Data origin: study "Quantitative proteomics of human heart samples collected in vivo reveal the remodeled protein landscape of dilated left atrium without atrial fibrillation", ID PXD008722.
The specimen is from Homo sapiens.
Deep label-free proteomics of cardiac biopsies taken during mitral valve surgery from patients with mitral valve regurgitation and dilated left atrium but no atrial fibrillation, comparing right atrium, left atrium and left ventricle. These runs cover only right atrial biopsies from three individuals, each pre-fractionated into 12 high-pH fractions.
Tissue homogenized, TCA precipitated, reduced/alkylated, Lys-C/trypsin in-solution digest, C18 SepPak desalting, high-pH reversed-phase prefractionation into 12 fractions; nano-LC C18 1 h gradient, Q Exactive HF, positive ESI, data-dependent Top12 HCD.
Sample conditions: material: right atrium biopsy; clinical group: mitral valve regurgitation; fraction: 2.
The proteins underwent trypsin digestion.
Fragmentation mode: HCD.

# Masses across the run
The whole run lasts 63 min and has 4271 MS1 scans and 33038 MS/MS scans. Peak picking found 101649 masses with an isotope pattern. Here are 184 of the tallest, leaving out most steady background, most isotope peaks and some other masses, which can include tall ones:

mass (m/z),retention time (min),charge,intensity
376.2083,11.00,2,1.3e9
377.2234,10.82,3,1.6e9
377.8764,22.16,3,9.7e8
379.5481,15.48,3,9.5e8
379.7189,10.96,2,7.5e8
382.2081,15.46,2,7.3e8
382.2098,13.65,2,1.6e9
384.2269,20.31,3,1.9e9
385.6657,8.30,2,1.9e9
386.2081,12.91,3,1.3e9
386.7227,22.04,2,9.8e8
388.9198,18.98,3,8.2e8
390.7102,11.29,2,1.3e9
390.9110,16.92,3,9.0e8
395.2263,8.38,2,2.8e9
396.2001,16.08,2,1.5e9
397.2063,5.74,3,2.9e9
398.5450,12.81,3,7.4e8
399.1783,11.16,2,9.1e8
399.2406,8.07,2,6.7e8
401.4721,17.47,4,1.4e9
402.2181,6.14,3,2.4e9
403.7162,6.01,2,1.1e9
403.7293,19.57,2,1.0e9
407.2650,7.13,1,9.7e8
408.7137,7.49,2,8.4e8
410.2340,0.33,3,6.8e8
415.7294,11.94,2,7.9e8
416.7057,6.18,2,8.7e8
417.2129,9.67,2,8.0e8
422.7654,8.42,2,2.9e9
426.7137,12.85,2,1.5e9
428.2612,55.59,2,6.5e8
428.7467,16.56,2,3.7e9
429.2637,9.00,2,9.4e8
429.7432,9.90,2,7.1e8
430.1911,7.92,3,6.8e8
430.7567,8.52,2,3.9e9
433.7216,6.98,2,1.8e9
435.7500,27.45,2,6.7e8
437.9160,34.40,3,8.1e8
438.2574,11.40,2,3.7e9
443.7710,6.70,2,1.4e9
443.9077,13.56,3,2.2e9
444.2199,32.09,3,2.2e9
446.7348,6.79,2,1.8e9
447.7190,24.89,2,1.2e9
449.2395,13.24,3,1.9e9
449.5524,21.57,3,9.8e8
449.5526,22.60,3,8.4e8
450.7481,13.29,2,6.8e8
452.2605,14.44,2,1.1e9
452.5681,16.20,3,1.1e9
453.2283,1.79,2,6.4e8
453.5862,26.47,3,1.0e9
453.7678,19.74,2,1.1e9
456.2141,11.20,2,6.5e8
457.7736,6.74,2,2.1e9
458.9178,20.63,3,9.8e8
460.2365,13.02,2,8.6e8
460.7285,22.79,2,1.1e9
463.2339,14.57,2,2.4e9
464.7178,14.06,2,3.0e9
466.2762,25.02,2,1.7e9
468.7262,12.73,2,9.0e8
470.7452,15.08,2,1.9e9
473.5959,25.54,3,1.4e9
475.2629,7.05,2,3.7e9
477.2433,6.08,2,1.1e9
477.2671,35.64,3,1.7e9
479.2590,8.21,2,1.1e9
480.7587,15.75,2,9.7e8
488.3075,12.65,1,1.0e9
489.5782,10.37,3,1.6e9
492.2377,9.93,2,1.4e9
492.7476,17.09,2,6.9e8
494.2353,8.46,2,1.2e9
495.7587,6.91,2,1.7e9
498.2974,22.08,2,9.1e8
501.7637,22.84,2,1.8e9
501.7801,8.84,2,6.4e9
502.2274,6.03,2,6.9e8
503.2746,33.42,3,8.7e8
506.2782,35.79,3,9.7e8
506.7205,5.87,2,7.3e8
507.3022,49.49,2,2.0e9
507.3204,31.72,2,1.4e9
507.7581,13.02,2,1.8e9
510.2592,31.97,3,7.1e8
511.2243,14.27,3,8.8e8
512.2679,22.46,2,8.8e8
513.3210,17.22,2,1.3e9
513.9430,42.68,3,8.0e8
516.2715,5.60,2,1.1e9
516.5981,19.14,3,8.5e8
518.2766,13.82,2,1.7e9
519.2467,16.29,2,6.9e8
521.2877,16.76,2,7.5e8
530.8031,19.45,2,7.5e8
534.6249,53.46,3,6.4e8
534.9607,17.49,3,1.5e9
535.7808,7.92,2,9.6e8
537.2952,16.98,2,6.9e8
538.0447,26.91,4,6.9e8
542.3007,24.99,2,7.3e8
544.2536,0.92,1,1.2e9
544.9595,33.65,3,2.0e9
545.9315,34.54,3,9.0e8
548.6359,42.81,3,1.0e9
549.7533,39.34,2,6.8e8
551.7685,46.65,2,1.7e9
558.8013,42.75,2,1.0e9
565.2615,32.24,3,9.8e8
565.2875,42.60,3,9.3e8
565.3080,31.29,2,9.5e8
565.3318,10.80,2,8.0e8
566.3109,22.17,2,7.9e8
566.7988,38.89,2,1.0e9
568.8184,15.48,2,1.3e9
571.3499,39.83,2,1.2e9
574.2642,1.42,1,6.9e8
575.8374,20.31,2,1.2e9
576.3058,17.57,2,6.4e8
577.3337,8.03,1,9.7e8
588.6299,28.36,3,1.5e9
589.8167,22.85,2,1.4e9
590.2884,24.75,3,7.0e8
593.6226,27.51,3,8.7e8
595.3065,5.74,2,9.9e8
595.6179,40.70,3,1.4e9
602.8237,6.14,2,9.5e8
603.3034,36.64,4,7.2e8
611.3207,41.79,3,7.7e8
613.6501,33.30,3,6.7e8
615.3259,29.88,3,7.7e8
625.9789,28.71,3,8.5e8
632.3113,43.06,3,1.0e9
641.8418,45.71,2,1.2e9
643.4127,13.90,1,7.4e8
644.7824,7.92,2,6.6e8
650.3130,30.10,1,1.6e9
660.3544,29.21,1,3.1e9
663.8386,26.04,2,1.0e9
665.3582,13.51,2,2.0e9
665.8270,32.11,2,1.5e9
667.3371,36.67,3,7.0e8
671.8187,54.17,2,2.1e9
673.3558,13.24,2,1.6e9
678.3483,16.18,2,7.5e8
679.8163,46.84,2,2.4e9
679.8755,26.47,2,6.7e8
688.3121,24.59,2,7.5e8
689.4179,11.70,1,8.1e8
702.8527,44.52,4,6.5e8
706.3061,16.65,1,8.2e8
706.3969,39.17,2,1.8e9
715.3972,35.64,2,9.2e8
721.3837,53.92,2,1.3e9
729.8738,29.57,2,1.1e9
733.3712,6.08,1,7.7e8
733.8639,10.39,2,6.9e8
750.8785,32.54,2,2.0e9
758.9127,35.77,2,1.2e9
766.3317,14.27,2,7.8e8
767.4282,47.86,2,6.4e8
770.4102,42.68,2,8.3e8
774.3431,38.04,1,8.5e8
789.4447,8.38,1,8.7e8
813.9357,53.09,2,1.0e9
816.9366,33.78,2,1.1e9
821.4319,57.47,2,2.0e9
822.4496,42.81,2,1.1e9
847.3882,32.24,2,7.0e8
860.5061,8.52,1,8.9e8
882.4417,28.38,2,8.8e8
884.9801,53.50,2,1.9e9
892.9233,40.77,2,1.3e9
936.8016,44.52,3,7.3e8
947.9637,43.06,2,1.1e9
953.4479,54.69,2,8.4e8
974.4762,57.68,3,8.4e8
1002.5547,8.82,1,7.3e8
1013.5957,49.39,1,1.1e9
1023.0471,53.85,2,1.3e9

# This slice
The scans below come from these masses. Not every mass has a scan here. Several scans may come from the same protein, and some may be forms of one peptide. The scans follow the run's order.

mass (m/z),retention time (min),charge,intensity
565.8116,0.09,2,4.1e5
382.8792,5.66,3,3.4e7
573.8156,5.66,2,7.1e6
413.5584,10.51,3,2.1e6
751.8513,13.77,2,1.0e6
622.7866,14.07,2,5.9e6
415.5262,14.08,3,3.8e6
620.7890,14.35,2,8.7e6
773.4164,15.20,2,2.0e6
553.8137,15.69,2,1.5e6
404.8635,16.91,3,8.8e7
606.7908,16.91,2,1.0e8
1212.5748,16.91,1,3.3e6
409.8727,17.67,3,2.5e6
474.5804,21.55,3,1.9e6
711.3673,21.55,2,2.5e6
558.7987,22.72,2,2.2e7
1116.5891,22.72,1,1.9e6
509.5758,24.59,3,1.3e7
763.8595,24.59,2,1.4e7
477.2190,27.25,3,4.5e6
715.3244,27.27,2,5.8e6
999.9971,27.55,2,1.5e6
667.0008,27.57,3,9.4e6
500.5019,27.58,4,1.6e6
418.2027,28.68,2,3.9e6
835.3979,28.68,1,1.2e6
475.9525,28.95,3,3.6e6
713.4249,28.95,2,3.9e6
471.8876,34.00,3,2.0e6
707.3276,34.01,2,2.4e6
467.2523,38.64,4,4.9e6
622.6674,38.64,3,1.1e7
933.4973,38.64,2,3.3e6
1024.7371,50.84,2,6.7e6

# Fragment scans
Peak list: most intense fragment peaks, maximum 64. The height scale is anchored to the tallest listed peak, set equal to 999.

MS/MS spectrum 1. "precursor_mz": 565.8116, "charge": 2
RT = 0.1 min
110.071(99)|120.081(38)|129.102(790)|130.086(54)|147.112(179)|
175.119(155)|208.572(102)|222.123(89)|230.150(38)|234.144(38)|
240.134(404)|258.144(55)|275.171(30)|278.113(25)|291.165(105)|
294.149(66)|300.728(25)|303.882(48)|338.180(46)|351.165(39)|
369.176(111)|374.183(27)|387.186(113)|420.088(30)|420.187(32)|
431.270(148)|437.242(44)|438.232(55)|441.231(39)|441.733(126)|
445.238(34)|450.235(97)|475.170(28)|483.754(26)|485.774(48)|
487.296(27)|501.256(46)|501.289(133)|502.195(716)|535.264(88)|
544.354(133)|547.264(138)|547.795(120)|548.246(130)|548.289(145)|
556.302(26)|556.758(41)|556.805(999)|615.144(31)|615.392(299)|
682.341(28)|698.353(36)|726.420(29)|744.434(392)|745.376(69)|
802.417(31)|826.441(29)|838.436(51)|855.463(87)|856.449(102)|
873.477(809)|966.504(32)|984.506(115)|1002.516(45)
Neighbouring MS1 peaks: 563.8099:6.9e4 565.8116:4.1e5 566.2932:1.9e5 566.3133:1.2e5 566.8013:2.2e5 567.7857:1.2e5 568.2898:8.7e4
Peak annotations:
129.102 → y1-H2O
130.086 → y1-NH3
147.112 → y1
230.150 → a2
240.134 → b2-H2O
258.144 → b2
275.171 → y2
369.176 → b3-H2O
387.186 → b3
431.270 → y3
437.242 → y7^2
483.754 → b8-H2O^2
501.289 → y8^2
544.354 → y4
556.805 → p-H2O^2
615.392 → y5
682.341 → b6-H2O
726.420 → y6-H2O
744.434 → y6
838.436 → b7-H2O
855.463 → y7-H2O
856.449 → b7
873.477 → y7
966.504 → b8-H2O
984.506 → b8
First choice: EKEEAIRQK
Match confidence: confident
Source protein: Epidermal growth factor receptor substrate 15-like 1 (EPS15L1, Q9UBC2)

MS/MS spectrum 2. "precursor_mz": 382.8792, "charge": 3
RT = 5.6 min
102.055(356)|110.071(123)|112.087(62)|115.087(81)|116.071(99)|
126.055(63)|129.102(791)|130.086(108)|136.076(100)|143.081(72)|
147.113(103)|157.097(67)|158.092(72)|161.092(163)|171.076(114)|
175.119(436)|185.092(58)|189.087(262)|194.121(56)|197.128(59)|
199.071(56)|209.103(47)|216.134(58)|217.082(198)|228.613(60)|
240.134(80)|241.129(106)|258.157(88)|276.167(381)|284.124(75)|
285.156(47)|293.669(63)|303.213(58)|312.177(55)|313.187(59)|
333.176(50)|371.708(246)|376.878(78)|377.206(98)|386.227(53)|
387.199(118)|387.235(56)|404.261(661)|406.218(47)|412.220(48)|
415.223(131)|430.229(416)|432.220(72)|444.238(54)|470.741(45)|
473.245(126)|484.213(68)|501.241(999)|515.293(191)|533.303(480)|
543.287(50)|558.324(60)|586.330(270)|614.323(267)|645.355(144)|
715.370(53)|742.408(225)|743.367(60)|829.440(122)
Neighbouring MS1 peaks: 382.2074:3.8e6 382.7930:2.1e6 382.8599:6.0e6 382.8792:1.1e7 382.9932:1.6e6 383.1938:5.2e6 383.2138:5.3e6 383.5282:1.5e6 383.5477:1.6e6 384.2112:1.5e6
Peak annotations:
102.055 → imm E
112.087 → imm R-NH3
158.092 → y1-NH3
175.119 → y1
194.121 → y3-NH3^2
241.129 → b2-NH3
258.157 → b2
276.167 → y2
376.878 → p-H2O^3
377.206 → p-NH3^3
387.199 → b3
387.235 → y3-NH3
404.261 → y3
473.245 → a4
484.213 → b4-NH3
501.241 → b4
515.293 → y4-H2O
533.303 → y4
586.330 → a5
614.323 → b5
715.370 → a6
743.367 → b6
First choice: TRENLEKTR
Match confidence: confident
Source protein: Caveolae-associated protein 1 (CAVIN1, Q6NZI2)

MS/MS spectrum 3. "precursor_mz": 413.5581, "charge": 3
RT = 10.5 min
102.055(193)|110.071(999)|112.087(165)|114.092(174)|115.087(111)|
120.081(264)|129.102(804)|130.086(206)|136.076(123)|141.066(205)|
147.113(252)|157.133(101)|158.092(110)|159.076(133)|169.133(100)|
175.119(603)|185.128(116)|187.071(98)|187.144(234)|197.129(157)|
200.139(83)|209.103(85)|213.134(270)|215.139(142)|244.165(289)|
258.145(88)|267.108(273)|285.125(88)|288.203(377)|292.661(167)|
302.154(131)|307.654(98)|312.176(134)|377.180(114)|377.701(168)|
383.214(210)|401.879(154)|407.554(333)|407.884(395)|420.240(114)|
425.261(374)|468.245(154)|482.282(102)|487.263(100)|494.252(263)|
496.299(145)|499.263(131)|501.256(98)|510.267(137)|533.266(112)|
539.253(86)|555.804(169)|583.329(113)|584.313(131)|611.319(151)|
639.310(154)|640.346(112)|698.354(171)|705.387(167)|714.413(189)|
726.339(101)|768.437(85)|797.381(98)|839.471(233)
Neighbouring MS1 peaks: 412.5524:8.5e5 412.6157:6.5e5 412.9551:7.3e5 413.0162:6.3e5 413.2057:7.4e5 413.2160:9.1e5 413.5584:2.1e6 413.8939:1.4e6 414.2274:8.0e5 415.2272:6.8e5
Peak annotations:
102.055 → imm E
110.071 → imm H
112.087 → imm R-NH3
158.092 → y1-NH3
175.119 → y1
213.134 → y3^2
288.203 → y2
407.554 → p-H2O^3
407.884 → p-NH3^3
425.261 → y3
496.299 → y4
499.263 → y8^2
510.267 → b4-NH3
555.804 → y9^2
583.329 → y5
639.310 → b5-NH3
726.339 → b6-NH3
797.381 → b7-NH3
First choice: QLREESAHLR
Match confidence: confident
Source protein: Mitotic spindle assembly checkpoint protein MAD1 (MAD1L1, Q9Y6D9)

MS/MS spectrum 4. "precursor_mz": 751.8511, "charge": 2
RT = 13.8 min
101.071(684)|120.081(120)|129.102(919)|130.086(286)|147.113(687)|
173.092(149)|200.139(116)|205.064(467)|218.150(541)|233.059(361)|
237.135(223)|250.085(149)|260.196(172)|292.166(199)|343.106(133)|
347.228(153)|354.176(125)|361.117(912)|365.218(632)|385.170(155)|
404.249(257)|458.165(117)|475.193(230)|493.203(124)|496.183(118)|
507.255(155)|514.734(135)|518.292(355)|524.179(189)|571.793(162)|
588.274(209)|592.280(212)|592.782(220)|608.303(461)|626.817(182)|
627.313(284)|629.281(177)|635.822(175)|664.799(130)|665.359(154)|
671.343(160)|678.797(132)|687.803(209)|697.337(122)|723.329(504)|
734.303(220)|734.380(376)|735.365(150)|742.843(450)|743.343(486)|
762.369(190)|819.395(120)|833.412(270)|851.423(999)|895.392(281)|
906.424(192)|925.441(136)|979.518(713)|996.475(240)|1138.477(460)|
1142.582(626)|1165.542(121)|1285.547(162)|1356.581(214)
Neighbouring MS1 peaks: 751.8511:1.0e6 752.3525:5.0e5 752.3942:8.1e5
Peak annotations: -
First choice: no peptide assigned

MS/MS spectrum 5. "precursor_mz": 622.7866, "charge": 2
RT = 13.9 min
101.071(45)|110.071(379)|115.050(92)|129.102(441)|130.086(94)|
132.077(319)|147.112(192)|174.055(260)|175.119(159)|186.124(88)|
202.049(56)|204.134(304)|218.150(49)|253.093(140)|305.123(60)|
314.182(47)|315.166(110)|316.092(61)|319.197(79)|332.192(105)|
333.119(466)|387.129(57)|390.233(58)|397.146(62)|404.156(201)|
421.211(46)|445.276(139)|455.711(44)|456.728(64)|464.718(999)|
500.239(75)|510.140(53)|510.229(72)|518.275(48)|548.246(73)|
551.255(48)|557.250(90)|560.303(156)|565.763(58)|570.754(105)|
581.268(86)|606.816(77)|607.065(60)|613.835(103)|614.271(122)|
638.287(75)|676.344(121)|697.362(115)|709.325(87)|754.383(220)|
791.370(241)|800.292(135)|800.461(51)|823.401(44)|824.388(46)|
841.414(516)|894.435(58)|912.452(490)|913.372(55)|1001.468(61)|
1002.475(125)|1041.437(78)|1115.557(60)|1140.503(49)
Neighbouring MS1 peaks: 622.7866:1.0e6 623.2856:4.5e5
Peak annotations:
101.071 → imm Q
110.071 → imm H
129.102 → y1-H2O
130.086 → y1-NH3
147.112 → y1
186.124 → y2-H2O
204.134 → y2
253.093 → int HD
305.123 → a2
314.182 → y3-H2O
315.166 → y3-NH3
316.092 → b2-NH3
332.192 → y3
333.119 → b2
387.129 → b3-NH3
397.146 → int SGHD
404.156 → b3
421.211 → y8^2
445.276 → y4
456.728 → y9^2
557.250 → y10-NH3^2
560.303 → y5
565.763 → y10^2
614.271 → p-NH3^2
697.362 → y6
754.383 → y7
800.292 → b7
823.401 → y8-H2O
824.388 → y8-NH3
841.414 → y8
894.435 → y9-H2O
912.452 → y9
913.372 → b8
1041.437 → b9
First choice: NW[Dioxidation]ASGHDLQGK
Match confidence: fairly confident
Source protein: NADH dehydrogenase [ubiquinone] 1 alpha subcomplex subunit 7 (NDUFA7, O95182)

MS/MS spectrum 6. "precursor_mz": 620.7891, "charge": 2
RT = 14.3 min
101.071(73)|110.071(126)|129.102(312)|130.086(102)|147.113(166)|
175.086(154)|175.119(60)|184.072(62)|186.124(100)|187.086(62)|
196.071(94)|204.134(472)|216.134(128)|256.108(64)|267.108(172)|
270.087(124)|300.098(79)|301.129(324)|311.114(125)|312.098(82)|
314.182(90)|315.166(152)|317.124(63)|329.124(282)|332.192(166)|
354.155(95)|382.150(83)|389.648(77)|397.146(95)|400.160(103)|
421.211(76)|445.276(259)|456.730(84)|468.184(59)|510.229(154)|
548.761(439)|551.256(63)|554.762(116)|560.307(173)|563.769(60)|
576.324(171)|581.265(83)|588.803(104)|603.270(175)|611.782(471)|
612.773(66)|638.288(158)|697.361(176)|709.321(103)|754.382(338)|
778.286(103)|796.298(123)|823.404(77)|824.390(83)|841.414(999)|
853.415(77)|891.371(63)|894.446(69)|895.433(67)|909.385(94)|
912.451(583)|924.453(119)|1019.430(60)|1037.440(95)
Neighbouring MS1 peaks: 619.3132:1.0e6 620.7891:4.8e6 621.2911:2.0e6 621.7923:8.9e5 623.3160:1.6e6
Relative to scan 5, the neutral mass is about 4.00 Da lighter. Shared peaks include that scan's y4, y5, y6, y7, y8, y8^2, y9 and y9^2. Moved by the same mass: that scan's b2 to 329.124, b3 to 400.160, b7 to 796.298, b8 to 909.385, b9 to 1037.440.
Peak annotations:
101.071 → imm Q
110.071 → imm H
129.102 → y1-H2O
130.086 → y1-NH3
147.113 → y1
186.124 → y2-H2O
204.134 → y2
301.129 → a2
311.114 → b2-H2O
312.098 → b2-NH3
314.182 → y3-H2O
315.166 → y3-NH3
329.124 → b2
332.192 → y3
382.150 → b3-H2O
389.648 → b7-H2O^2
397.146 → int SGHD
400.160 → b3
421.211 → y8^2
445.276 → y4
456.730 → y9^2
560.307 → y5
611.782 → p-H2O^2
697.361 → y6
754.382 → y7
778.286 → b7-H2O
796.298 → b7
823.404 → y8-H2O
824.390 → y8-NH3
841.414 → y8
891.371 → b8-H2O
894.446 → y9-H2O
895.433 → y9-NH3
909.385 → b8
912.451 → y9
1019.430 → b9-H2O
1037.440 → b9
First choice: [Formyl]-NWASGHDLQGK
Match confidence: tentative
Source protein: NADH dehydrogenase [ubiquinone] 1 alpha subcomplex subunit 7 (NDUFA7, O95182), if the peptide is right

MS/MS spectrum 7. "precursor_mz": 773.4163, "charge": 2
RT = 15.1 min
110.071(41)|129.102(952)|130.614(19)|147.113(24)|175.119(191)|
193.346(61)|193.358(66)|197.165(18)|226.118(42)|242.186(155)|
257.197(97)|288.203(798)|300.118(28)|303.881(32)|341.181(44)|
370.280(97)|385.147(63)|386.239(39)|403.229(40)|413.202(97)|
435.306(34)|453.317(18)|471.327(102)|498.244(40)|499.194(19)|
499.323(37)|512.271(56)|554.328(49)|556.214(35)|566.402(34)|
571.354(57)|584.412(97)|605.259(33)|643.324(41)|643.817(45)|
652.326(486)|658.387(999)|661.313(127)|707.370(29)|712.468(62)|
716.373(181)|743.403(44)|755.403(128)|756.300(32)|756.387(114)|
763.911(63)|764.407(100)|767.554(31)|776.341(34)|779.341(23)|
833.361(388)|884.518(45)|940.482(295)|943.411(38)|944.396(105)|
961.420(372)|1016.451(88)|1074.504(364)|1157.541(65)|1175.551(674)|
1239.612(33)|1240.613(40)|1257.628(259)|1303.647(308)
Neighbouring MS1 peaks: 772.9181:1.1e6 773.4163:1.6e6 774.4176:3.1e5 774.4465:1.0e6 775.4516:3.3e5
Peak annotations:
175.119 → y1
242.186 → b2
257.197 → int KK
288.203 → y2
370.280 → b3
403.229 → y3
453.317 → b4-H2O
471.327 → b4
566.402 → b5-H2O
584.412 → b5
643.324 → y11-H2O^2
643.817 → y11-NH3^2
652.326 → y11^2
661.313 → y5
707.370 → y12-H2O^2
712.468 → b6
716.373 → y12^2
763.911 → p-H2O^2
764.407 → p-NH3^2
776.341 → y6
833.361 → y7
884.518 → b8
943.411 → y8-H2O
944.396 → y8-NH3
961.420 → y8
1074.504 → y9
1157.541 → y10-H2O
1175.551 → y10
1239.612 → b11-H2O
1240.613 → b11-NH3
1257.628 → b11
1303.647 → y11
First choice: IKKTIQGDEEDLR via the M+1 peak
Match confidence: confident
Source protein: Alpha-soluble NSF attachment protein (NAPA, P54920)

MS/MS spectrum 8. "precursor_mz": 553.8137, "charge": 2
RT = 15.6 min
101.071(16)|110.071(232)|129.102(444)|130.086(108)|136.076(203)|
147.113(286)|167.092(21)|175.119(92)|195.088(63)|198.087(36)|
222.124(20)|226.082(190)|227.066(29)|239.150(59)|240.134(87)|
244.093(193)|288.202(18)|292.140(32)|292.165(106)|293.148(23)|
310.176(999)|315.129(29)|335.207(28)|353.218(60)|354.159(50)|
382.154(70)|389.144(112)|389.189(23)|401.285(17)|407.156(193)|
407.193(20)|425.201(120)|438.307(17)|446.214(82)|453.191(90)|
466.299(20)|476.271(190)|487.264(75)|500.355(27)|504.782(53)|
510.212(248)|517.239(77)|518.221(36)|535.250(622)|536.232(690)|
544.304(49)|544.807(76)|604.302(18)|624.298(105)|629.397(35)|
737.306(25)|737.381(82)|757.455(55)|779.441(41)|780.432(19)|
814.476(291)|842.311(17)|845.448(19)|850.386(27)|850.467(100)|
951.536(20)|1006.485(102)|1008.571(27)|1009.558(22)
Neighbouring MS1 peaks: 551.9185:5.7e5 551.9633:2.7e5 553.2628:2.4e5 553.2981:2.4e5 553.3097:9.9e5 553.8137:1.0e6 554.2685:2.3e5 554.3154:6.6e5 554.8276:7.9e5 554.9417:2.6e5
Peak annotations:
101.071 → a1
129.102 → y1-H2O
130.086 → y1-NH3
136.076 → imm Y
147.113 → y1
239.150 → b2-H2O
240.134 → b2-NH3
244.093 → int QD
292.165 → y2-H2O
293.148 → y2-NH3
310.176 → y2
315.129 → int AQD
353.218 → b3-NH3
407.156 → int QDY
407.193 → y3-H2O
425.201 → y3
466.299 → b4-NH3
535.250 → y4-H2O
536.232 → y4-NH3
544.807 → p-H2O^2
624.298 → y5
737.381 → y6
779.441 → b7-H2O
850.467 → y7
First choice: QKLIAQDYK
Match confidence: confident
Source protein: Golgi apparatus protein 1 (GLG1, Q92896)

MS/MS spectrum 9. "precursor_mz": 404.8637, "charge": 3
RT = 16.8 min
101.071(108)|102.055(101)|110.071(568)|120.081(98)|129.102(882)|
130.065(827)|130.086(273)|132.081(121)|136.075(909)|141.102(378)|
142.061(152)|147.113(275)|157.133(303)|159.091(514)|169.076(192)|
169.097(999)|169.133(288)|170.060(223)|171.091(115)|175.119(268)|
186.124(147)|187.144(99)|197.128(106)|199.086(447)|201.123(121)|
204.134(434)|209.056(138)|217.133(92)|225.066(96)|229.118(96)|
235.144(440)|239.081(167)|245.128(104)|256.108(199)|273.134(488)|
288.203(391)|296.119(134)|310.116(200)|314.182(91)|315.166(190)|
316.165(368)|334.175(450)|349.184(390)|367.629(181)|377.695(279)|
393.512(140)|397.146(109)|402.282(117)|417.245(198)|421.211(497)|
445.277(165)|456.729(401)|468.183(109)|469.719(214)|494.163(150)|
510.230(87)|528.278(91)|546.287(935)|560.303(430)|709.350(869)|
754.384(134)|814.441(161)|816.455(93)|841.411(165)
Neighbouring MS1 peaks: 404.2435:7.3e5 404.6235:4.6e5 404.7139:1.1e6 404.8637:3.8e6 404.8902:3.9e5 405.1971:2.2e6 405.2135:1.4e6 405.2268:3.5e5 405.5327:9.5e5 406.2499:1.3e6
Relative to scan 5, this peptide measures about 31.99 Da lighter. Recurring here: scan 5's y1, y2, y4, y5, y7, y8, y8^2 and y9^2.
Peak annotations:
101.071 → imm Q
110.071 → imm H
129.102 → y1-H2O
130.086 → y1-NH3
147.113 → y1
159.091 → imm W
186.124 → y2-H2O
204.134 → y2
273.134 → a2
310.116 → int GHD
314.182 → y3-H2O
315.166 → y3-NH3
349.184 → y6^2
377.695 → y7^2
397.146 → int SGHD
421.211 → y8^2
445.277 → y4
456.729 → y9^2
560.303 → y5
754.384 → y7
841.411 → y8
First choice: NWASGHDLQGK
Match confidence: confident
Source protein: NADH dehydrogenase [ubiquinone] 1 alpha subcomplex subunit 7 (NDUFA7, O95182)

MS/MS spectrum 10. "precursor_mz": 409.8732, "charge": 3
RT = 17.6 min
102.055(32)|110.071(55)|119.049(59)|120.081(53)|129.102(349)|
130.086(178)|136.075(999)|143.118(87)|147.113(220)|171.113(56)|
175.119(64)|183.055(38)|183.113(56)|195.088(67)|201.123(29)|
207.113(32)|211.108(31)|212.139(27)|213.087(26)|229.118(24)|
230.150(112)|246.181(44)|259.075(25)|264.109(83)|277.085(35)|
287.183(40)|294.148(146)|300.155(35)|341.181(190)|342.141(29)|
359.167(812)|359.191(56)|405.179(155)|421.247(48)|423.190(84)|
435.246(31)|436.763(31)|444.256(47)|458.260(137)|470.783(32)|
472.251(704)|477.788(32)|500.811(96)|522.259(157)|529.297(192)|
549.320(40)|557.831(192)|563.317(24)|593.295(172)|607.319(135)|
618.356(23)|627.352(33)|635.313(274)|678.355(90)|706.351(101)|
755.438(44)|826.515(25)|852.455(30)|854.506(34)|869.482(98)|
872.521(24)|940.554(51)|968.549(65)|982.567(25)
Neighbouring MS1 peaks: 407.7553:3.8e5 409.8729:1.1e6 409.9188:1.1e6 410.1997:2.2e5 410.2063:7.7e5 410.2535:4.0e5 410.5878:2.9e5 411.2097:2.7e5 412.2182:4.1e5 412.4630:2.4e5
Peak annotations:
102.055 → imm E
129.102 → y1-H2O
130.086 → y1-NH3
136.075 → imm Y
143.118 → int AV-CO
147.113 → y1
171.113 → int AV
201.123 → int DL-CO
229.118 → int DL
230.150 → y2-CH4SO
259.075 → int EM[Oxidation]-H2O
277.085 → int EM[Oxidation]
294.148 → y2
300.155 → int AVE
342.141 → b3-NH3
359.167 → b3
359.191 → y3-CH4SO
405.179 → y3-H2O
423.190 → y3
444.256 → a4
458.260 → y4-CH4SO
472.251 → b4
522.259 → y4
529.297 → y5-CH4SO
593.295 → y5
607.319 → a5
635.313 → b5
678.355 → a6
706.351 → b6
First choice: RSDLYAVEM[Oxidation]K
Match confidence: confident
Source protein: Omega-amidase NIT2 (NIT2, Q9NQR4)

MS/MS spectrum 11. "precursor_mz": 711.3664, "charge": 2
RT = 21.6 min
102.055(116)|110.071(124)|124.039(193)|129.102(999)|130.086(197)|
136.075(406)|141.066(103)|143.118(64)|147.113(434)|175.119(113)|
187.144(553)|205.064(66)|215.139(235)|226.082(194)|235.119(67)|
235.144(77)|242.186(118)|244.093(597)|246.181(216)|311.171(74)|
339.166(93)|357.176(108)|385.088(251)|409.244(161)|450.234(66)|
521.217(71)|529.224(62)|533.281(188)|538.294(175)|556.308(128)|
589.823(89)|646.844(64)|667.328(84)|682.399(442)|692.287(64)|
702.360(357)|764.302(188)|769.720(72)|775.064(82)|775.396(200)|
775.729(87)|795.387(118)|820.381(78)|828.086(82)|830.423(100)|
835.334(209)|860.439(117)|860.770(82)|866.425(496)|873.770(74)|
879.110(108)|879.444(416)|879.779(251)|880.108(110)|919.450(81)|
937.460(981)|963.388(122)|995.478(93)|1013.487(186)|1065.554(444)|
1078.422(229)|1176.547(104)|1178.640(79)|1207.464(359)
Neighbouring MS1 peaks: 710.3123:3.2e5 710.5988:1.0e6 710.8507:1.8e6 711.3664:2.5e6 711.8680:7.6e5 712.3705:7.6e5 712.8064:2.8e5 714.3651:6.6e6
Peak annotations:
102.055 → a1
129.102 → y1-H2O
130.086 → y1-NH3
136.075 → imm Y
147.113 → y1
226.082 → b2-H2O
242.186 → int LK
244.093 → b2
246.181 → y2
339.166 → b3-H2O
357.176 → b3
409.244 → y3
533.281 → y9^2
556.308 → b5
589.823 → y10^2
646.844 → y11^2
667.328 → y5
702.360 → p-H2O^2
795.387 → y6
866.425 → y7
919.450 → y8-H2O
937.460 → y8
995.478 → b9-H2O
1013.487 → b9
1065.554 → y9
1176.547 → b10
1178.640 → y10
First choice: ENLKAAQEEYVK
Match confidence: confident
Source protein: Fructose-bisphosphate aldolase A (ALDOA, P04075)

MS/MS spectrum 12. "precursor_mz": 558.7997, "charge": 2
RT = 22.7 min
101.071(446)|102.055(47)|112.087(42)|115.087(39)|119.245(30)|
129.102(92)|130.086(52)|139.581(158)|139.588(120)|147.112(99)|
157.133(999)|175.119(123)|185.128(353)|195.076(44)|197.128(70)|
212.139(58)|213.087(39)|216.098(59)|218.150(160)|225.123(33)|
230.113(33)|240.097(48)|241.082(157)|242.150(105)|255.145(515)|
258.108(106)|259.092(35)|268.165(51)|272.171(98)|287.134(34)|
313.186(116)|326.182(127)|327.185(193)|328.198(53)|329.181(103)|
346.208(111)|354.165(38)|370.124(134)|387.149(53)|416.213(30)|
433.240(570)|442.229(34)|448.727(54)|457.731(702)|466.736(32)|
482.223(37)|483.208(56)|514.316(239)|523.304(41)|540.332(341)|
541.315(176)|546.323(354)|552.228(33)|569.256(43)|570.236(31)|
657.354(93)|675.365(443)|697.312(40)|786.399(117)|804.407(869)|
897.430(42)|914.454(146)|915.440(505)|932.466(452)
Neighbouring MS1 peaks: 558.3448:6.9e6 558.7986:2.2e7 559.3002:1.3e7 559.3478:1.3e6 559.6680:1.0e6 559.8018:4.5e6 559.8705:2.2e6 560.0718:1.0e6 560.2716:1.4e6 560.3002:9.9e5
Peak annotations:
101.071 → imm Q
102.055 → imm E
129.102 → y1-H2O
130.086 → y1-NH3
147.112 → y1
157.133 → a2
185.128 → b2
216.098 → int SQ
218.150 → y2
230.113 → int QE-CO
240.097 → int QE-H2O
241.082 → int EE-H2O
242.150 → int LQ
258.108 → int QE
259.092 → int EE
287.134 → int SQA
313.186 → b3
328.198 → y3-H2O
329.181 → y3-NH3
346.208 → y3
387.149 → int QEE
416.213 → y4-NH3
433.240 → y4
442.229 → b4
457.731 → y8-H2O^2
466.736 → y8^2
546.323 → y5
657.354 → y6-H2O
675.365 → y6
786.399 → y7-H2O
804.407 → y7
914.454 → y8-H2O
915.440 → y8-NH3
932.466 → y8
First choice: ALQEELSQAK
Match confidence: confident
Source protein: FYVE and coiled-coil domain-containing protein 1 (FYCO1, Q9BQS8)

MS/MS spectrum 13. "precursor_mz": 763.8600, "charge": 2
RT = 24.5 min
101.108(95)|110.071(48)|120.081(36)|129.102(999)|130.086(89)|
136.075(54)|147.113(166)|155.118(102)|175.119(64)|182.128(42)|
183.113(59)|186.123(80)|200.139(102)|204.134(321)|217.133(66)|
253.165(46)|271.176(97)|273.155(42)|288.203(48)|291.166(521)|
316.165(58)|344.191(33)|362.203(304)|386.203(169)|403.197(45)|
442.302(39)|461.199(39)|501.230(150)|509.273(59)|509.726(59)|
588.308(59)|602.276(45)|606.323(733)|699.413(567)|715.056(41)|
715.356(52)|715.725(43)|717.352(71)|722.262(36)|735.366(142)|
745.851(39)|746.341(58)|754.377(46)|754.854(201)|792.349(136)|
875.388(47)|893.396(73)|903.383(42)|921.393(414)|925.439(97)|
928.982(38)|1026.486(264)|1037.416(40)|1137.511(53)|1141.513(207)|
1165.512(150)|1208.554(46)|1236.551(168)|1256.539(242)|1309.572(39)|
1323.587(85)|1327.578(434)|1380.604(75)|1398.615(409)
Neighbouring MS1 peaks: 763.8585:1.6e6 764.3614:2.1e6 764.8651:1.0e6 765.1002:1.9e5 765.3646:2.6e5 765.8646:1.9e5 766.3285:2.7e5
Peak annotations:
101.108 → a1
120.081 → imm F
129.102 → y1-H2O
130.086 → y1-NH3
147.113 → y1
182.128 → b2-H2O
183.113 → b2-NH3
186.123 → y2-H2O
200.139 → b2
204.134 → y2
253.165 → b3-H2O
271.176 → b3
273.155 → y3-H2O
291.166 → y3
316.165 → int PFA
344.191 → y4-H2O
362.203 → y4
386.203 → b4
403.197 → int PFAS
461.199 → b8^2
501.230 → b5
509.273 → y5
509.726 → b9^2
588.308 → y6-H2O
602.276 → b6
606.323 → y6
717.352 → y7-H2O
735.366 → y7
754.854 → p-H2O^2
792.349 → b7
893.396 → a8
903.383 → b8-H2O
921.393 → b8
925.439 → y8
1026.486 → y9
1137.511 → a10
1141.513 → y10
1165.512 → b10
1208.554 → a11
1236.551 → b11
1256.539 → y11
1309.572 → y12-H2O
1323.587 → b12
1327.578 → y12
1380.604 → b13
1398.615 → y13
First choice: KAADDTW[Trp->Kynurenin]EPFASGK
Match confidence: fairly confident
Source protein: Transthyretin (TTR, P02766)

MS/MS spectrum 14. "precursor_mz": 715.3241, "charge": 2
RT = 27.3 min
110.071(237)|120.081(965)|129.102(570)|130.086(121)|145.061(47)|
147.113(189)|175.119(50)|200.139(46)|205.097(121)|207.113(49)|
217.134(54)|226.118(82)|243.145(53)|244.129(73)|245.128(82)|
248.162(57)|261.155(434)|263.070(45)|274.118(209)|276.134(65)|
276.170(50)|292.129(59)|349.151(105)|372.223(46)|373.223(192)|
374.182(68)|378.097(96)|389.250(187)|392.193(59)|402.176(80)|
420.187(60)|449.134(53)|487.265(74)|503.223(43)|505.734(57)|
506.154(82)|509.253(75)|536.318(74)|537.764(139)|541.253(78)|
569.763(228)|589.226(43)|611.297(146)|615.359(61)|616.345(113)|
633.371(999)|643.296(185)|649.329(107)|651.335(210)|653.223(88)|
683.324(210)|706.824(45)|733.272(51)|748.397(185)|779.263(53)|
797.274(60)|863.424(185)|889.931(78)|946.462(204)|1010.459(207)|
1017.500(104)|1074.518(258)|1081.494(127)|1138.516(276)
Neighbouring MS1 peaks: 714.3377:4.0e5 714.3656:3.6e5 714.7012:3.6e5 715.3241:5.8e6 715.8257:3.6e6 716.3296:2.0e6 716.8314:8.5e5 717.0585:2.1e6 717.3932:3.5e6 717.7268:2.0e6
Peak annotations:
120.081 → imm F
129.102 → y1-H2O
130.086 → y1-NH3
145.061 → b2
147.113 → y1
205.097 → int FG
217.134 → int PF-CO
243.145 → y2-H2O
244.129 → y2-NH3
245.128 → int PF
261.155 → y2
263.070 → int M[Oxidation]D
274.118 → b3-H2O
276.134 → int FGA
276.170 → int FK
292.129 → b3
349.151 → b4
372.223 → y3-NH3
373.223 → int PFK
378.097 → int M[Oxidation]DD
389.250 → y3
392.193 → a5
402.176 → b5-H2O
420.187 → b5
449.134 → int AM[Oxidation]DD
487.265 → int PFKN
503.223 → b6-CH4SO
505.734 → y8^2
509.253 → y9-CH4SO^2
536.318 → y4
537.764 → y10-CH4SO^2
541.253 → y9^2
569.763 → y10^2
611.297 → y11-CH4SO^2
616.345 → y5-NH3
633.371 → y5
643.296 → y11^2
683.324 → p-CH4SO^2
748.397 → y6
779.263 → b8-H2O
797.274 → b8
863.424 → y7
946.462 → y8-CH4SO
1010.459 → y8
1017.500 → y9-CH4SO
1074.518 → y10-CH4SO
1081.494 → y9
1138.516 → y10
First choice: GSFGAM[Oxidation]DDPFKNK
Match confidence: confident
Source protein: Epidermal growth factor receptor substrate 15-like 1 (EPS15L1, Q9UBC2)

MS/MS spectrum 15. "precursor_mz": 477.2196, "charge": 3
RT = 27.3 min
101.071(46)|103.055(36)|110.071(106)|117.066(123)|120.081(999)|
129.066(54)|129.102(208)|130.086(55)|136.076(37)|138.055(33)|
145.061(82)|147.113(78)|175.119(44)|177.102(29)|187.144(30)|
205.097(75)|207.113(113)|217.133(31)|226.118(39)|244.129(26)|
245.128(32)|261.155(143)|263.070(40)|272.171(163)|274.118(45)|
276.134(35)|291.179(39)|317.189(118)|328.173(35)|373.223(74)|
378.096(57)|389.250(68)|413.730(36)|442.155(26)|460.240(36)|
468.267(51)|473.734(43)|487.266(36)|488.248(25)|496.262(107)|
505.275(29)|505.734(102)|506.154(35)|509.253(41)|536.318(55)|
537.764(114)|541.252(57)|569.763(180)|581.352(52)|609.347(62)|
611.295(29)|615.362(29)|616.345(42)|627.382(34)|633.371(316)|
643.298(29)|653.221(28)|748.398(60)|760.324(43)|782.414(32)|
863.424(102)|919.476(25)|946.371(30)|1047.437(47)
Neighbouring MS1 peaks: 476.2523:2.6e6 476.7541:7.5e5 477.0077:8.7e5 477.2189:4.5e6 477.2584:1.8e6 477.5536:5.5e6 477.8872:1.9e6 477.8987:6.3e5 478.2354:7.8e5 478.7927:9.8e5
The same neutral mass as scan 14, at another charge and at about the same time. Recurring here: scan 14's y4, y5, y6, y7, y8^2, y9^2, y10^2 and y11^2.
Peak annotations:
101.071 → int GA-CO
117.066 → a2
120.081 → imm F
129.066 → int GA
129.102 → y1-H2O
130.086 → y1-NH3
145.061 → b2
147.113 → y1
177.102 → int FG-CO
205.097 → int FG
217.133 → int PF-CO
244.129 → y2-NH3
245.128 → int PF
261.155 → y2
263.070 → int M[Oxidation]D
274.118 → b3-H2O
276.134 → int FGA
317.189 → y5^2
373.223 → int PFK
378.096 → int M[Oxidation]DD
389.250 → y3
473.734 → y8-CH4SO^2
487.266 → int PFKN
488.248 → int DPFK
505.734 → y8^2
509.253 → y9-CH4SO^2
536.318 → y4
537.764 → y10-CH4SO^2
541.252 → y9^2
569.763 → y10^2
611.295 → y11-CH4SO^2
616.345 → y5-NH3
633.371 → y5
643.298 → y11^2
748.398 → y6
863.424 → y7
First choice: GSFGAM[Oxidation]DDPFKNK
Match confidence: confident
Source protein: Epidermal growth factor receptor substrate 15-like 1 (EPS15L1, Q9UBC2)

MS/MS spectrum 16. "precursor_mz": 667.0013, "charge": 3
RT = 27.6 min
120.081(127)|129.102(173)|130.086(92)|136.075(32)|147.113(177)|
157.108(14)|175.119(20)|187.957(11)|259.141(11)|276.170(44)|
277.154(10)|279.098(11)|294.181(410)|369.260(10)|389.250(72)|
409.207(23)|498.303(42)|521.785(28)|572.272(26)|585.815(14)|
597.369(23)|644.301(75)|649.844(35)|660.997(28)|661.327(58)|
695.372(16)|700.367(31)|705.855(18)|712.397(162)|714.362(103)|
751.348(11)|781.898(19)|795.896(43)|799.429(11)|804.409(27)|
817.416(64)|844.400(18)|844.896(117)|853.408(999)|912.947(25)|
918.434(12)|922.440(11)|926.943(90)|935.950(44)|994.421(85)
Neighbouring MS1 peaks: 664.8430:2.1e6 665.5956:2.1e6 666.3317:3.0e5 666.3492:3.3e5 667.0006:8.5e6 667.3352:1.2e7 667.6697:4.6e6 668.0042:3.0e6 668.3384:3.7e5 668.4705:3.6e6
Peak annotations:
120.081 → imm F
129.102 → y1-H2O
130.086 → y1-NH3
136.075 → imm Y
147.113 → y1
276.170 → y2-H2O
277.154 → y2-NH3
279.098 → int YD
294.181 → y2
369.260 → b3
409.207 → y3
498.303 → b4
521.785 → b9^2
572.272 → y4
585.815 → b10^2
597.369 → b5
644.301 → y10^2
649.844 → b11^2
660.997 → p-H2O^3
661.327 → p-NH3^3
695.372 → b6-NH3
705.855 → b12-NH3^2
712.397 → b6
714.362 → b12^2
751.348 → y12^2
795.896 → b13^2
799.429 → b7
844.400 → b14-H2O^2
844.896 → b14-NH3^2
853.408 → b14^2
912.947 → y15-H2O^2
918.434 → b15-NH3^2
926.943 → b15^2
First choice: RLVEVDSSRQQEYDFK
Match confidence: confident
Source protein: Lamin-B2 (LMNB2, Q03252)

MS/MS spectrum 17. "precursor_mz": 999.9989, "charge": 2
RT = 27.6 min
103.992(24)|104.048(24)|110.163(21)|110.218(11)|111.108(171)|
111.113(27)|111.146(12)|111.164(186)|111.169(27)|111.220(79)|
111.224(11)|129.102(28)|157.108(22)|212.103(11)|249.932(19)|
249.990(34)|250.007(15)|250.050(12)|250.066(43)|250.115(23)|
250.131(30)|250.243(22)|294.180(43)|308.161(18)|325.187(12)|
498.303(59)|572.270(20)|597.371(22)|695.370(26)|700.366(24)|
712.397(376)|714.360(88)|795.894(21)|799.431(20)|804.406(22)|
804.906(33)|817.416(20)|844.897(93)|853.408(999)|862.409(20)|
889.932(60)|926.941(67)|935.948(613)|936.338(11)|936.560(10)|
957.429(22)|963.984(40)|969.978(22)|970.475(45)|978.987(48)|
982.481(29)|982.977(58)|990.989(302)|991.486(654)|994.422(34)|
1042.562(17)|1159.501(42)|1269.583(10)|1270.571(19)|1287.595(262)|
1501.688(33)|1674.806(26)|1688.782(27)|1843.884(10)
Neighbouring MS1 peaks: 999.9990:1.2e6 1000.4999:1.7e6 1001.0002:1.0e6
Same neutral mass as scan 16, at another charge and at about the same time. The peaks in common include scan 16's b6, b7, b12^2, b13^2, b14^2, b15^2, y2 and y4.
Peak annotations:
129.102 → y1-H2O
294.180 → y2
498.303 → b4
572.270 → y4
597.371 → b5
695.370 → b6-NH3
712.397 → b6
714.360 → b12^2
795.894 → b13^2
799.431 → b7
844.897 → b14-NH3^2
853.408 → b14^2
926.941 → b15^2
957.429 → y7
990.989 → p-H2O^2
991.486 → p-NH3^2
1042.562 → b9
1269.583 → y10-H2O
1270.571 → y10-NH3
1287.595 → y10
1501.688 → y12
1688.782 → b14-NH3
First choice: RLVEVDSSRQQEYDFK
Match confidence: confident
Source protein: Lamin-B2 (LMNB2, Q03252)

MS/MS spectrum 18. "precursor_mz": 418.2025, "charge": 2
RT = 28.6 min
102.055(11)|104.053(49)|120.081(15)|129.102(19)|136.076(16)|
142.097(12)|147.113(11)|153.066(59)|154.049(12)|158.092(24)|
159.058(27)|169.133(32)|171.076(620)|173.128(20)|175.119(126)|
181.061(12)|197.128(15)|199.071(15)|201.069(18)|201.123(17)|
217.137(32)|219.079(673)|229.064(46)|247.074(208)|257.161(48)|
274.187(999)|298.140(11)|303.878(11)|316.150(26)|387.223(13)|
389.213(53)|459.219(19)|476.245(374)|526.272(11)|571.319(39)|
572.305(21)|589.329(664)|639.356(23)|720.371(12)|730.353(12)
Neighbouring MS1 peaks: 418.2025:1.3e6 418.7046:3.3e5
Peak annotations:
104.053 → imm M
158.092 → y1-NH3
173.128 → int LS-CO
175.119 → y1
201.123 → int LS
219.079 → a2
229.064 → b2-H2O
247.074 → b2
257.161 → y2-NH3
274.187 → y2
298.140 → int LSD-H2O
316.150 → int LSD
389.213 → y3
459.219 → y4-NH3
476.245 → y4
571.319 → y5-H2O
572.305 → y5-NH3
589.329 → y5
720.371 → y6
First choice: DMLSDVR
Match confidence: confident
Source protein: Epidermal growth factor receptor substrate 15-like 1 (EPS15L1, Q9UBC2)

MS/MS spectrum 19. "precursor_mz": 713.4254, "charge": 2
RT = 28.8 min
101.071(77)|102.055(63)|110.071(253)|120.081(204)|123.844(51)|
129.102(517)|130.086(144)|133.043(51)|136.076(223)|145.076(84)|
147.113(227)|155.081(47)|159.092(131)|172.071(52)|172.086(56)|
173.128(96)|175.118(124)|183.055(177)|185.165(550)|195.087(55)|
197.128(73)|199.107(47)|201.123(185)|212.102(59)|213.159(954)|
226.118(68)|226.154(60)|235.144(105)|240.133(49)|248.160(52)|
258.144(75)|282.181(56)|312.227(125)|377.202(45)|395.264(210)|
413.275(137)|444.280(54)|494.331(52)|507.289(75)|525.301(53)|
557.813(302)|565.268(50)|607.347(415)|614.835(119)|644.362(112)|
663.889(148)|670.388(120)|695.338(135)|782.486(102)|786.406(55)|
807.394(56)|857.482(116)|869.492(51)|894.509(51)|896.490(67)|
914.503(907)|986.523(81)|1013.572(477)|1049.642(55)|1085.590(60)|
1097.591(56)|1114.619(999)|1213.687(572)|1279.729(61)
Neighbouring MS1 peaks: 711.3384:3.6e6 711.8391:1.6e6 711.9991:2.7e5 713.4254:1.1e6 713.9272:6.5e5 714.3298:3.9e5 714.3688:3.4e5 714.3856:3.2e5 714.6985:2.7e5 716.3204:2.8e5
Peak annotations:
102.055 → imm E
129.102 → y1-H2O
130.086 → y1-NH3
147.113 → y1
155.081 → int PG
173.128 → int VT-CO
185.165 → a2
201.123 → int VT
213.159 → b2
258.144 → y2-H2O
312.227 → b3
377.202 → y3
395.264 → b4-H2O
413.275 → b4
494.331 → b5-H2O
507.289 → y10^2
557.813 → y11^2
607.347 → y12^2
644.362 → y6
663.889 → y13^2
782.486 → b8
857.482 → y8
896.490 → y9-H2O
914.503 → y9
1013.572 → y10
1049.642 → b11
1097.591 → y11-NH3
1114.619 → y11
1213.687 → y12
1279.729 → b13
First choice: VLVTVGGRPGLTEK
Match confidence: confident
Source protein: Kelch-like protein 31 (KLHL31, Q9H511)

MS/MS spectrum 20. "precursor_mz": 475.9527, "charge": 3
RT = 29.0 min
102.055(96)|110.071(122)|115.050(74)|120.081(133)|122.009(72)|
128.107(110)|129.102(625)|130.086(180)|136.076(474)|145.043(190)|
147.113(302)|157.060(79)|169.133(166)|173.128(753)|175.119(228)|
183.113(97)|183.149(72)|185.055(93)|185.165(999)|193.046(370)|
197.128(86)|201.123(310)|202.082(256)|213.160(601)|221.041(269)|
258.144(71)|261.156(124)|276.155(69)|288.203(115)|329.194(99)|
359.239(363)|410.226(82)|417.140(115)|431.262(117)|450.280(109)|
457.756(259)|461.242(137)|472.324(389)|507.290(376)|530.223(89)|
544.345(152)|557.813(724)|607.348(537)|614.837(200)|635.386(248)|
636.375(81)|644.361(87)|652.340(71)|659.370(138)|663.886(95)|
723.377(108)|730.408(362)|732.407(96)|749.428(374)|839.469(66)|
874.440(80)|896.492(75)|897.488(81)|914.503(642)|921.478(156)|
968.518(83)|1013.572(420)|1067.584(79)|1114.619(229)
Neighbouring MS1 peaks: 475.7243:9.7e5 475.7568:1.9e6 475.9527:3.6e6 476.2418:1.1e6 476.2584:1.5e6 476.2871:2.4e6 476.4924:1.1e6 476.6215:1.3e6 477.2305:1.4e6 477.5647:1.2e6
The same neutral mass as scan 19, in a different charge state and at about the same time. Shared peaks include that scan's y6, y9, y10, y10^2, y11, y11^2, y12^2 and y13^2.
Peak annotations:
102.055 → imm E
115.050 → int GG
129.102 → y1-H2O
130.086 → y1-NH3
147.113 → y1
173.128 → int VT-CO
183.113 → int VT-H2O
185.165 → a2
201.123 → int VT
213.160 → b2
258.144 → y2-H2O
276.155 → y2
457.756 → y9^2
507.290 → y10^2
557.813 → y11^2
607.348 → y12^2
644.361 → y6
663.886 → y13^2
839.469 → y8-H2O
896.492 → y9-H2O
897.488 → y9-H2O+i
914.503 → y9
1013.572 → y10
1114.619 → y11
First choice: VLVTVGGRPGLTEK
Match confidence: confident
Source protein: Kelch-like protein 31 (KLHL31, Q9H511)

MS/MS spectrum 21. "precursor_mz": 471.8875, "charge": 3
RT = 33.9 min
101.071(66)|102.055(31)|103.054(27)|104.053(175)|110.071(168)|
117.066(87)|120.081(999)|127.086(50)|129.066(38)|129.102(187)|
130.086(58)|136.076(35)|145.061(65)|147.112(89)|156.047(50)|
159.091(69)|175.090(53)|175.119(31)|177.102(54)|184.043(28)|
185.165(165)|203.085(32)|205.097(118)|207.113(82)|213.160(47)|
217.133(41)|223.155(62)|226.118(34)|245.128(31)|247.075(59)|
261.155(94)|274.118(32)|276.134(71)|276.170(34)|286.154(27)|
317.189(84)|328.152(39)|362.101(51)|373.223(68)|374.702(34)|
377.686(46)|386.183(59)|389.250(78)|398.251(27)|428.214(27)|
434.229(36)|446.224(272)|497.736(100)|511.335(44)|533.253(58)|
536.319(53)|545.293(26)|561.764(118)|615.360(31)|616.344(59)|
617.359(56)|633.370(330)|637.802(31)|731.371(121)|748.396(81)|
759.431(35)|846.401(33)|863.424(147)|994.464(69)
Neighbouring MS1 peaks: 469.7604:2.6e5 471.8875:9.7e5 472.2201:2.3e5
Compared with scan 14, this peptide measures about 15.99 Da lighter. The peaks in common include that scan's b2, y1, y2, y3, y4, y5, y6 and y7. Moved by the same mass, divided by the ion's charge: scan 14's y8 to 994.464, y8^2 to 497.736, y9^2 to 533.253, y10^2 to 561.764.
Peak annotations:
101.071 → int GA-CO
104.053 → imm M
117.066 → a2
120.081 → imm F
129.066 → int GA
129.102 → y1-H2O
130.086 → y1-NH3
145.061 → b2
147.112 → y1
175.090 → int AM-CO
177.102 → int FG-CO
203.085 → int AM
205.097 → int FG
217.133 → int PF-CO
245.128 → int PF
247.075 → int MD
261.155 → y2
274.118 → b3-H2O
276.134 → int FGA
276.170 → int FK
317.189 → y5^2
362.101 → int MDD
373.223 → int PFK
374.702 → y6^2
389.250 → y3
497.736 → y8^2
533.253 → y9^2
536.319 → y4
561.764 → y10^2
616.344 → y5-NH3
633.370 → y5
731.371 → y6-NH3
748.396 → y6
846.401 → y7-NH3
863.424 → y7
994.464 → y8
First choice: GSFGAMDDPFKNK
Match confidence: confident
Source protein: Epidermal growth factor receptor substrate 15-like 1 (EPS15L1, Q9UBC2)

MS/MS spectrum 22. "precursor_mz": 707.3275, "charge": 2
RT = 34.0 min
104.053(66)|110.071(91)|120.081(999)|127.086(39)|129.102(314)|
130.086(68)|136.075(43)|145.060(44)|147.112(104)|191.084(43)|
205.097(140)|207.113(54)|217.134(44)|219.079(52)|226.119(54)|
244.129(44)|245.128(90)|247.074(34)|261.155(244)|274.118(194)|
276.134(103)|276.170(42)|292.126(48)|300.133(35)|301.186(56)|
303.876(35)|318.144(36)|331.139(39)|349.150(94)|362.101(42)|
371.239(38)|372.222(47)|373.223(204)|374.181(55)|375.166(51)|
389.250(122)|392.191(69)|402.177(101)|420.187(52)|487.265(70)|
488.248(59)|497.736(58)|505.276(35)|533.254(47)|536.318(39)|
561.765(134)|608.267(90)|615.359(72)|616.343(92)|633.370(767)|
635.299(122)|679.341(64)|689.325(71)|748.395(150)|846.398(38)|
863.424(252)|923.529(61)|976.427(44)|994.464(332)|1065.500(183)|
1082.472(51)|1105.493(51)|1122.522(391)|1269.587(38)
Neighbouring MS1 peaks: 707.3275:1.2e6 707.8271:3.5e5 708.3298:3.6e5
Same neutral mass as scan 21, in a different charge state and at about the same time. Shared peaks include scan 21's y4, y5, y6, y7, y8, y8^2, y9^2 and y10^2.
Peak annotations:
104.053 → imm M
120.081 → imm F
129.102 → y1-H2O
130.086 → y1-NH3
145.060 → b2
147.112 → y1
205.097 → int FG
217.134 → int PF-CO
219.079 → int MD-CO
244.129 → y2-NH3
245.128 → int PF
247.074 → int MD
261.155 → y2
274.118 → b3-H2O
276.134 → int FGA
276.170 → int FK
292.126 → b3
331.139 → b4-H2O
349.150 → b4
362.101 → int MDD
371.239 → y3-H2O
372.222 → y3-NH3
373.223 → int PFK
389.250 → y3
392.191 → a5
402.177 → b5-H2O
420.187 → b5
487.265 → int PFKN
488.248 → int DPFK
497.736 → y8^2
533.254 → y9^2
536.318 → y4
561.765 → y10^2
616.343 → y5-NH3
633.370 → y5
635.299 → y11^2
748.395 → y6
846.398 → y7-NH3
863.424 → y7
994.464 → y8
1065.500 → y9
1105.493 → y10-NH3
1122.522 → y10
1269.587 → y11
First choice: GSFGAMDDPFKNK
Match confidence: confident
Source protein: Epidermal growth factor receptor substrate 15-like 1 (EPS15L1, Q9UBC2)

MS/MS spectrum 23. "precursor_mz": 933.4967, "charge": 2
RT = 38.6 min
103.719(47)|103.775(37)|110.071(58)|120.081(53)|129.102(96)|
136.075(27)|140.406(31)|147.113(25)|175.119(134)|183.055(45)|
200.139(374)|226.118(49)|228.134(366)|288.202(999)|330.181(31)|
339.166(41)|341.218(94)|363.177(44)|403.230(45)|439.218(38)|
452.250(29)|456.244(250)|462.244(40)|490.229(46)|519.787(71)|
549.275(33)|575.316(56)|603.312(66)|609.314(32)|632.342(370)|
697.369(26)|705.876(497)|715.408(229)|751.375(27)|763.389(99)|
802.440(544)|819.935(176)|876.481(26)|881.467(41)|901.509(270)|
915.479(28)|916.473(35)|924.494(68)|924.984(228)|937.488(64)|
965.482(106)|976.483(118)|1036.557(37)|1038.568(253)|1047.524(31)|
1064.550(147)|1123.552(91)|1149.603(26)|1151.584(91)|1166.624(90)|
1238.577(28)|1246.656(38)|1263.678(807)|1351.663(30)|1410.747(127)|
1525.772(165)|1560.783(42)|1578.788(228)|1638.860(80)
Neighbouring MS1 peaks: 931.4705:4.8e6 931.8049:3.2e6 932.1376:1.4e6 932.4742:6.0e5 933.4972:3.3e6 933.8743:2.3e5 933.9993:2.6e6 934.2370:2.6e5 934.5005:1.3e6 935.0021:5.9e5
Peak annotations:
110.071 → imm H
120.081 → imm F
175.119 → y1
200.139 → a2
226.118 → int PQ
228.134 → b2
288.202 → y2
341.218 → b3
363.177 → int PQH
403.230 → y3
439.218 → b4-NH3
456.244 → b4
462.244 → int PQHV
519.787 → y9^2
549.275 → int PQHVS
575.316 → a5
603.312 → b5
632.342 → y11^2
697.369 → y12-NH3^2
705.876 → y12^2
715.408 → y6
763.389 → y13^2
802.440 → y7
819.935 → y14^2
876.481 → y15^2
901.509 → y8
924.494 → p-H2O^2
924.984 → p-NH3^2
937.488 → a8
965.482 → b8
1036.557 → a9
1038.568 → y9
1047.524 → b9-NH3
1064.550 → b9
1149.603 → y10-NH3
1151.584 → b10
1166.624 → y10
1246.656 → y11-NH3
1263.678 → y11
1410.747 → y12
1525.772 → y13
1560.783 → b14-H2O
1578.788 → b14
1638.860 → y14
First choice: NILDFPQHVSPSKDIR
Match confidence: confident
Source protein: Thimet oligopeptidase (THOP1, P52888)

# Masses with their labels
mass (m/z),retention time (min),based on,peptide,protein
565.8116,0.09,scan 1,EKEEAIRQK,EPS15L1
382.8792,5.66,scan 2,TRENLEKTR,CAVIN1
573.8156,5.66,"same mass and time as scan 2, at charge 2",TRENLEKTR,CAVIN1
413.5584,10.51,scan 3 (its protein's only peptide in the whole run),QLREESAHLR,MAD1L1 (rests on one peptide)
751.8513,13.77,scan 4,unknown,-
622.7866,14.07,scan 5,NW[Dioxidation]ASGHDLQGK,NDUFA7
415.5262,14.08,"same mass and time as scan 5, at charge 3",NW[Dioxidation]ASGHDLQGK,NDUFA7
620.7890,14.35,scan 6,[Formyl]-NWASGHDLQGK (uncertain),"NDUFA7, if the peptide is right"
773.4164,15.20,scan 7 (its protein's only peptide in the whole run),IKKTIQGDEEDLR via the M+1 peak,NAPA (rests on one peptide)
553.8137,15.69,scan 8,QKLIAQDYK,GLG1
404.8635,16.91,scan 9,NWASGHDLQGK,NDUFA7
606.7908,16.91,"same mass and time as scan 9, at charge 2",NWASGHDLQGK,NDUFA7
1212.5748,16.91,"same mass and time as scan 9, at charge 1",NWASGHDLQGK,NDUFA7
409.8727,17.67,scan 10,RSDLYAVEM[Oxidation]K,NIT2
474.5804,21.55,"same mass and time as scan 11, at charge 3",ENLKAAQEEYVK,ALDOA
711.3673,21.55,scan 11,ENLKAAQEEYVK,ALDOA
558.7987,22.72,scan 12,ALQEELSQAK,FYCO1
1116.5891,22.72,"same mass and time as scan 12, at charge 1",ALQEELSQAK,FYCO1
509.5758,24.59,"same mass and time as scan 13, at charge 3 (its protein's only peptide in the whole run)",KAADDTW[Trp->Kynurenin]EPFASGK,TTR (rests on one peptide)
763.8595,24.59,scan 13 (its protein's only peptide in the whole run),KAADDTW[Trp->Kynurenin]EPFASGK,TTR (rests on one peptide)
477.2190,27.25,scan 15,GSFGAM[Oxidation]DDPFKNK,EPS15L1
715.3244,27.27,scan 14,GSFGAM[Oxidation]DDPFKNK,EPS15L1
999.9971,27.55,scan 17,RLVEVDSSRQQEYDFK,LMNB2
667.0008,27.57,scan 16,RLVEVDSSRQQEYDFK,LMNB2
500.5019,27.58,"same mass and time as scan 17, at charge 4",RLVEVDSSRQQEYDFK,LMNB2
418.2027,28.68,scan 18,DMLSDVR,EPS15L1
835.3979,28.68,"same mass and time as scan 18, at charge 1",DMLSDVR,EPS15L1
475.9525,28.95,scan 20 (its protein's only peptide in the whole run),VLVTVGGRPGLTEK,KLHL31 (rests on one peptide)
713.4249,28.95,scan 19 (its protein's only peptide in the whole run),VLVTVGGRPGLTEK,KLHL31 (rests on one peptide)
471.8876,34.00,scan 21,GSFGAMDDPFKNK,EPS15L1
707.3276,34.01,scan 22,GSFGAMDDPFKNK,EPS15L1
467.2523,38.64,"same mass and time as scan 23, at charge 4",NILDFPQHVSPSKDIR,THOP1
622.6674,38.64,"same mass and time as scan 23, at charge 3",NILDFPQHVSPSKDIR,THOP1
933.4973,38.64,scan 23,NILDFPQHVSPSKDIR,THOP1
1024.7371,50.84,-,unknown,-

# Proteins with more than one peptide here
- Scans 1, 14, 15, 18, 21 and 22: 3 peptides of Epidermal growth factor receptor substrate 15-like 1 (EPS15L1, Q9UBC2). These scans cover residues 409-417, 461-467 and 592-604 of its 864 residues.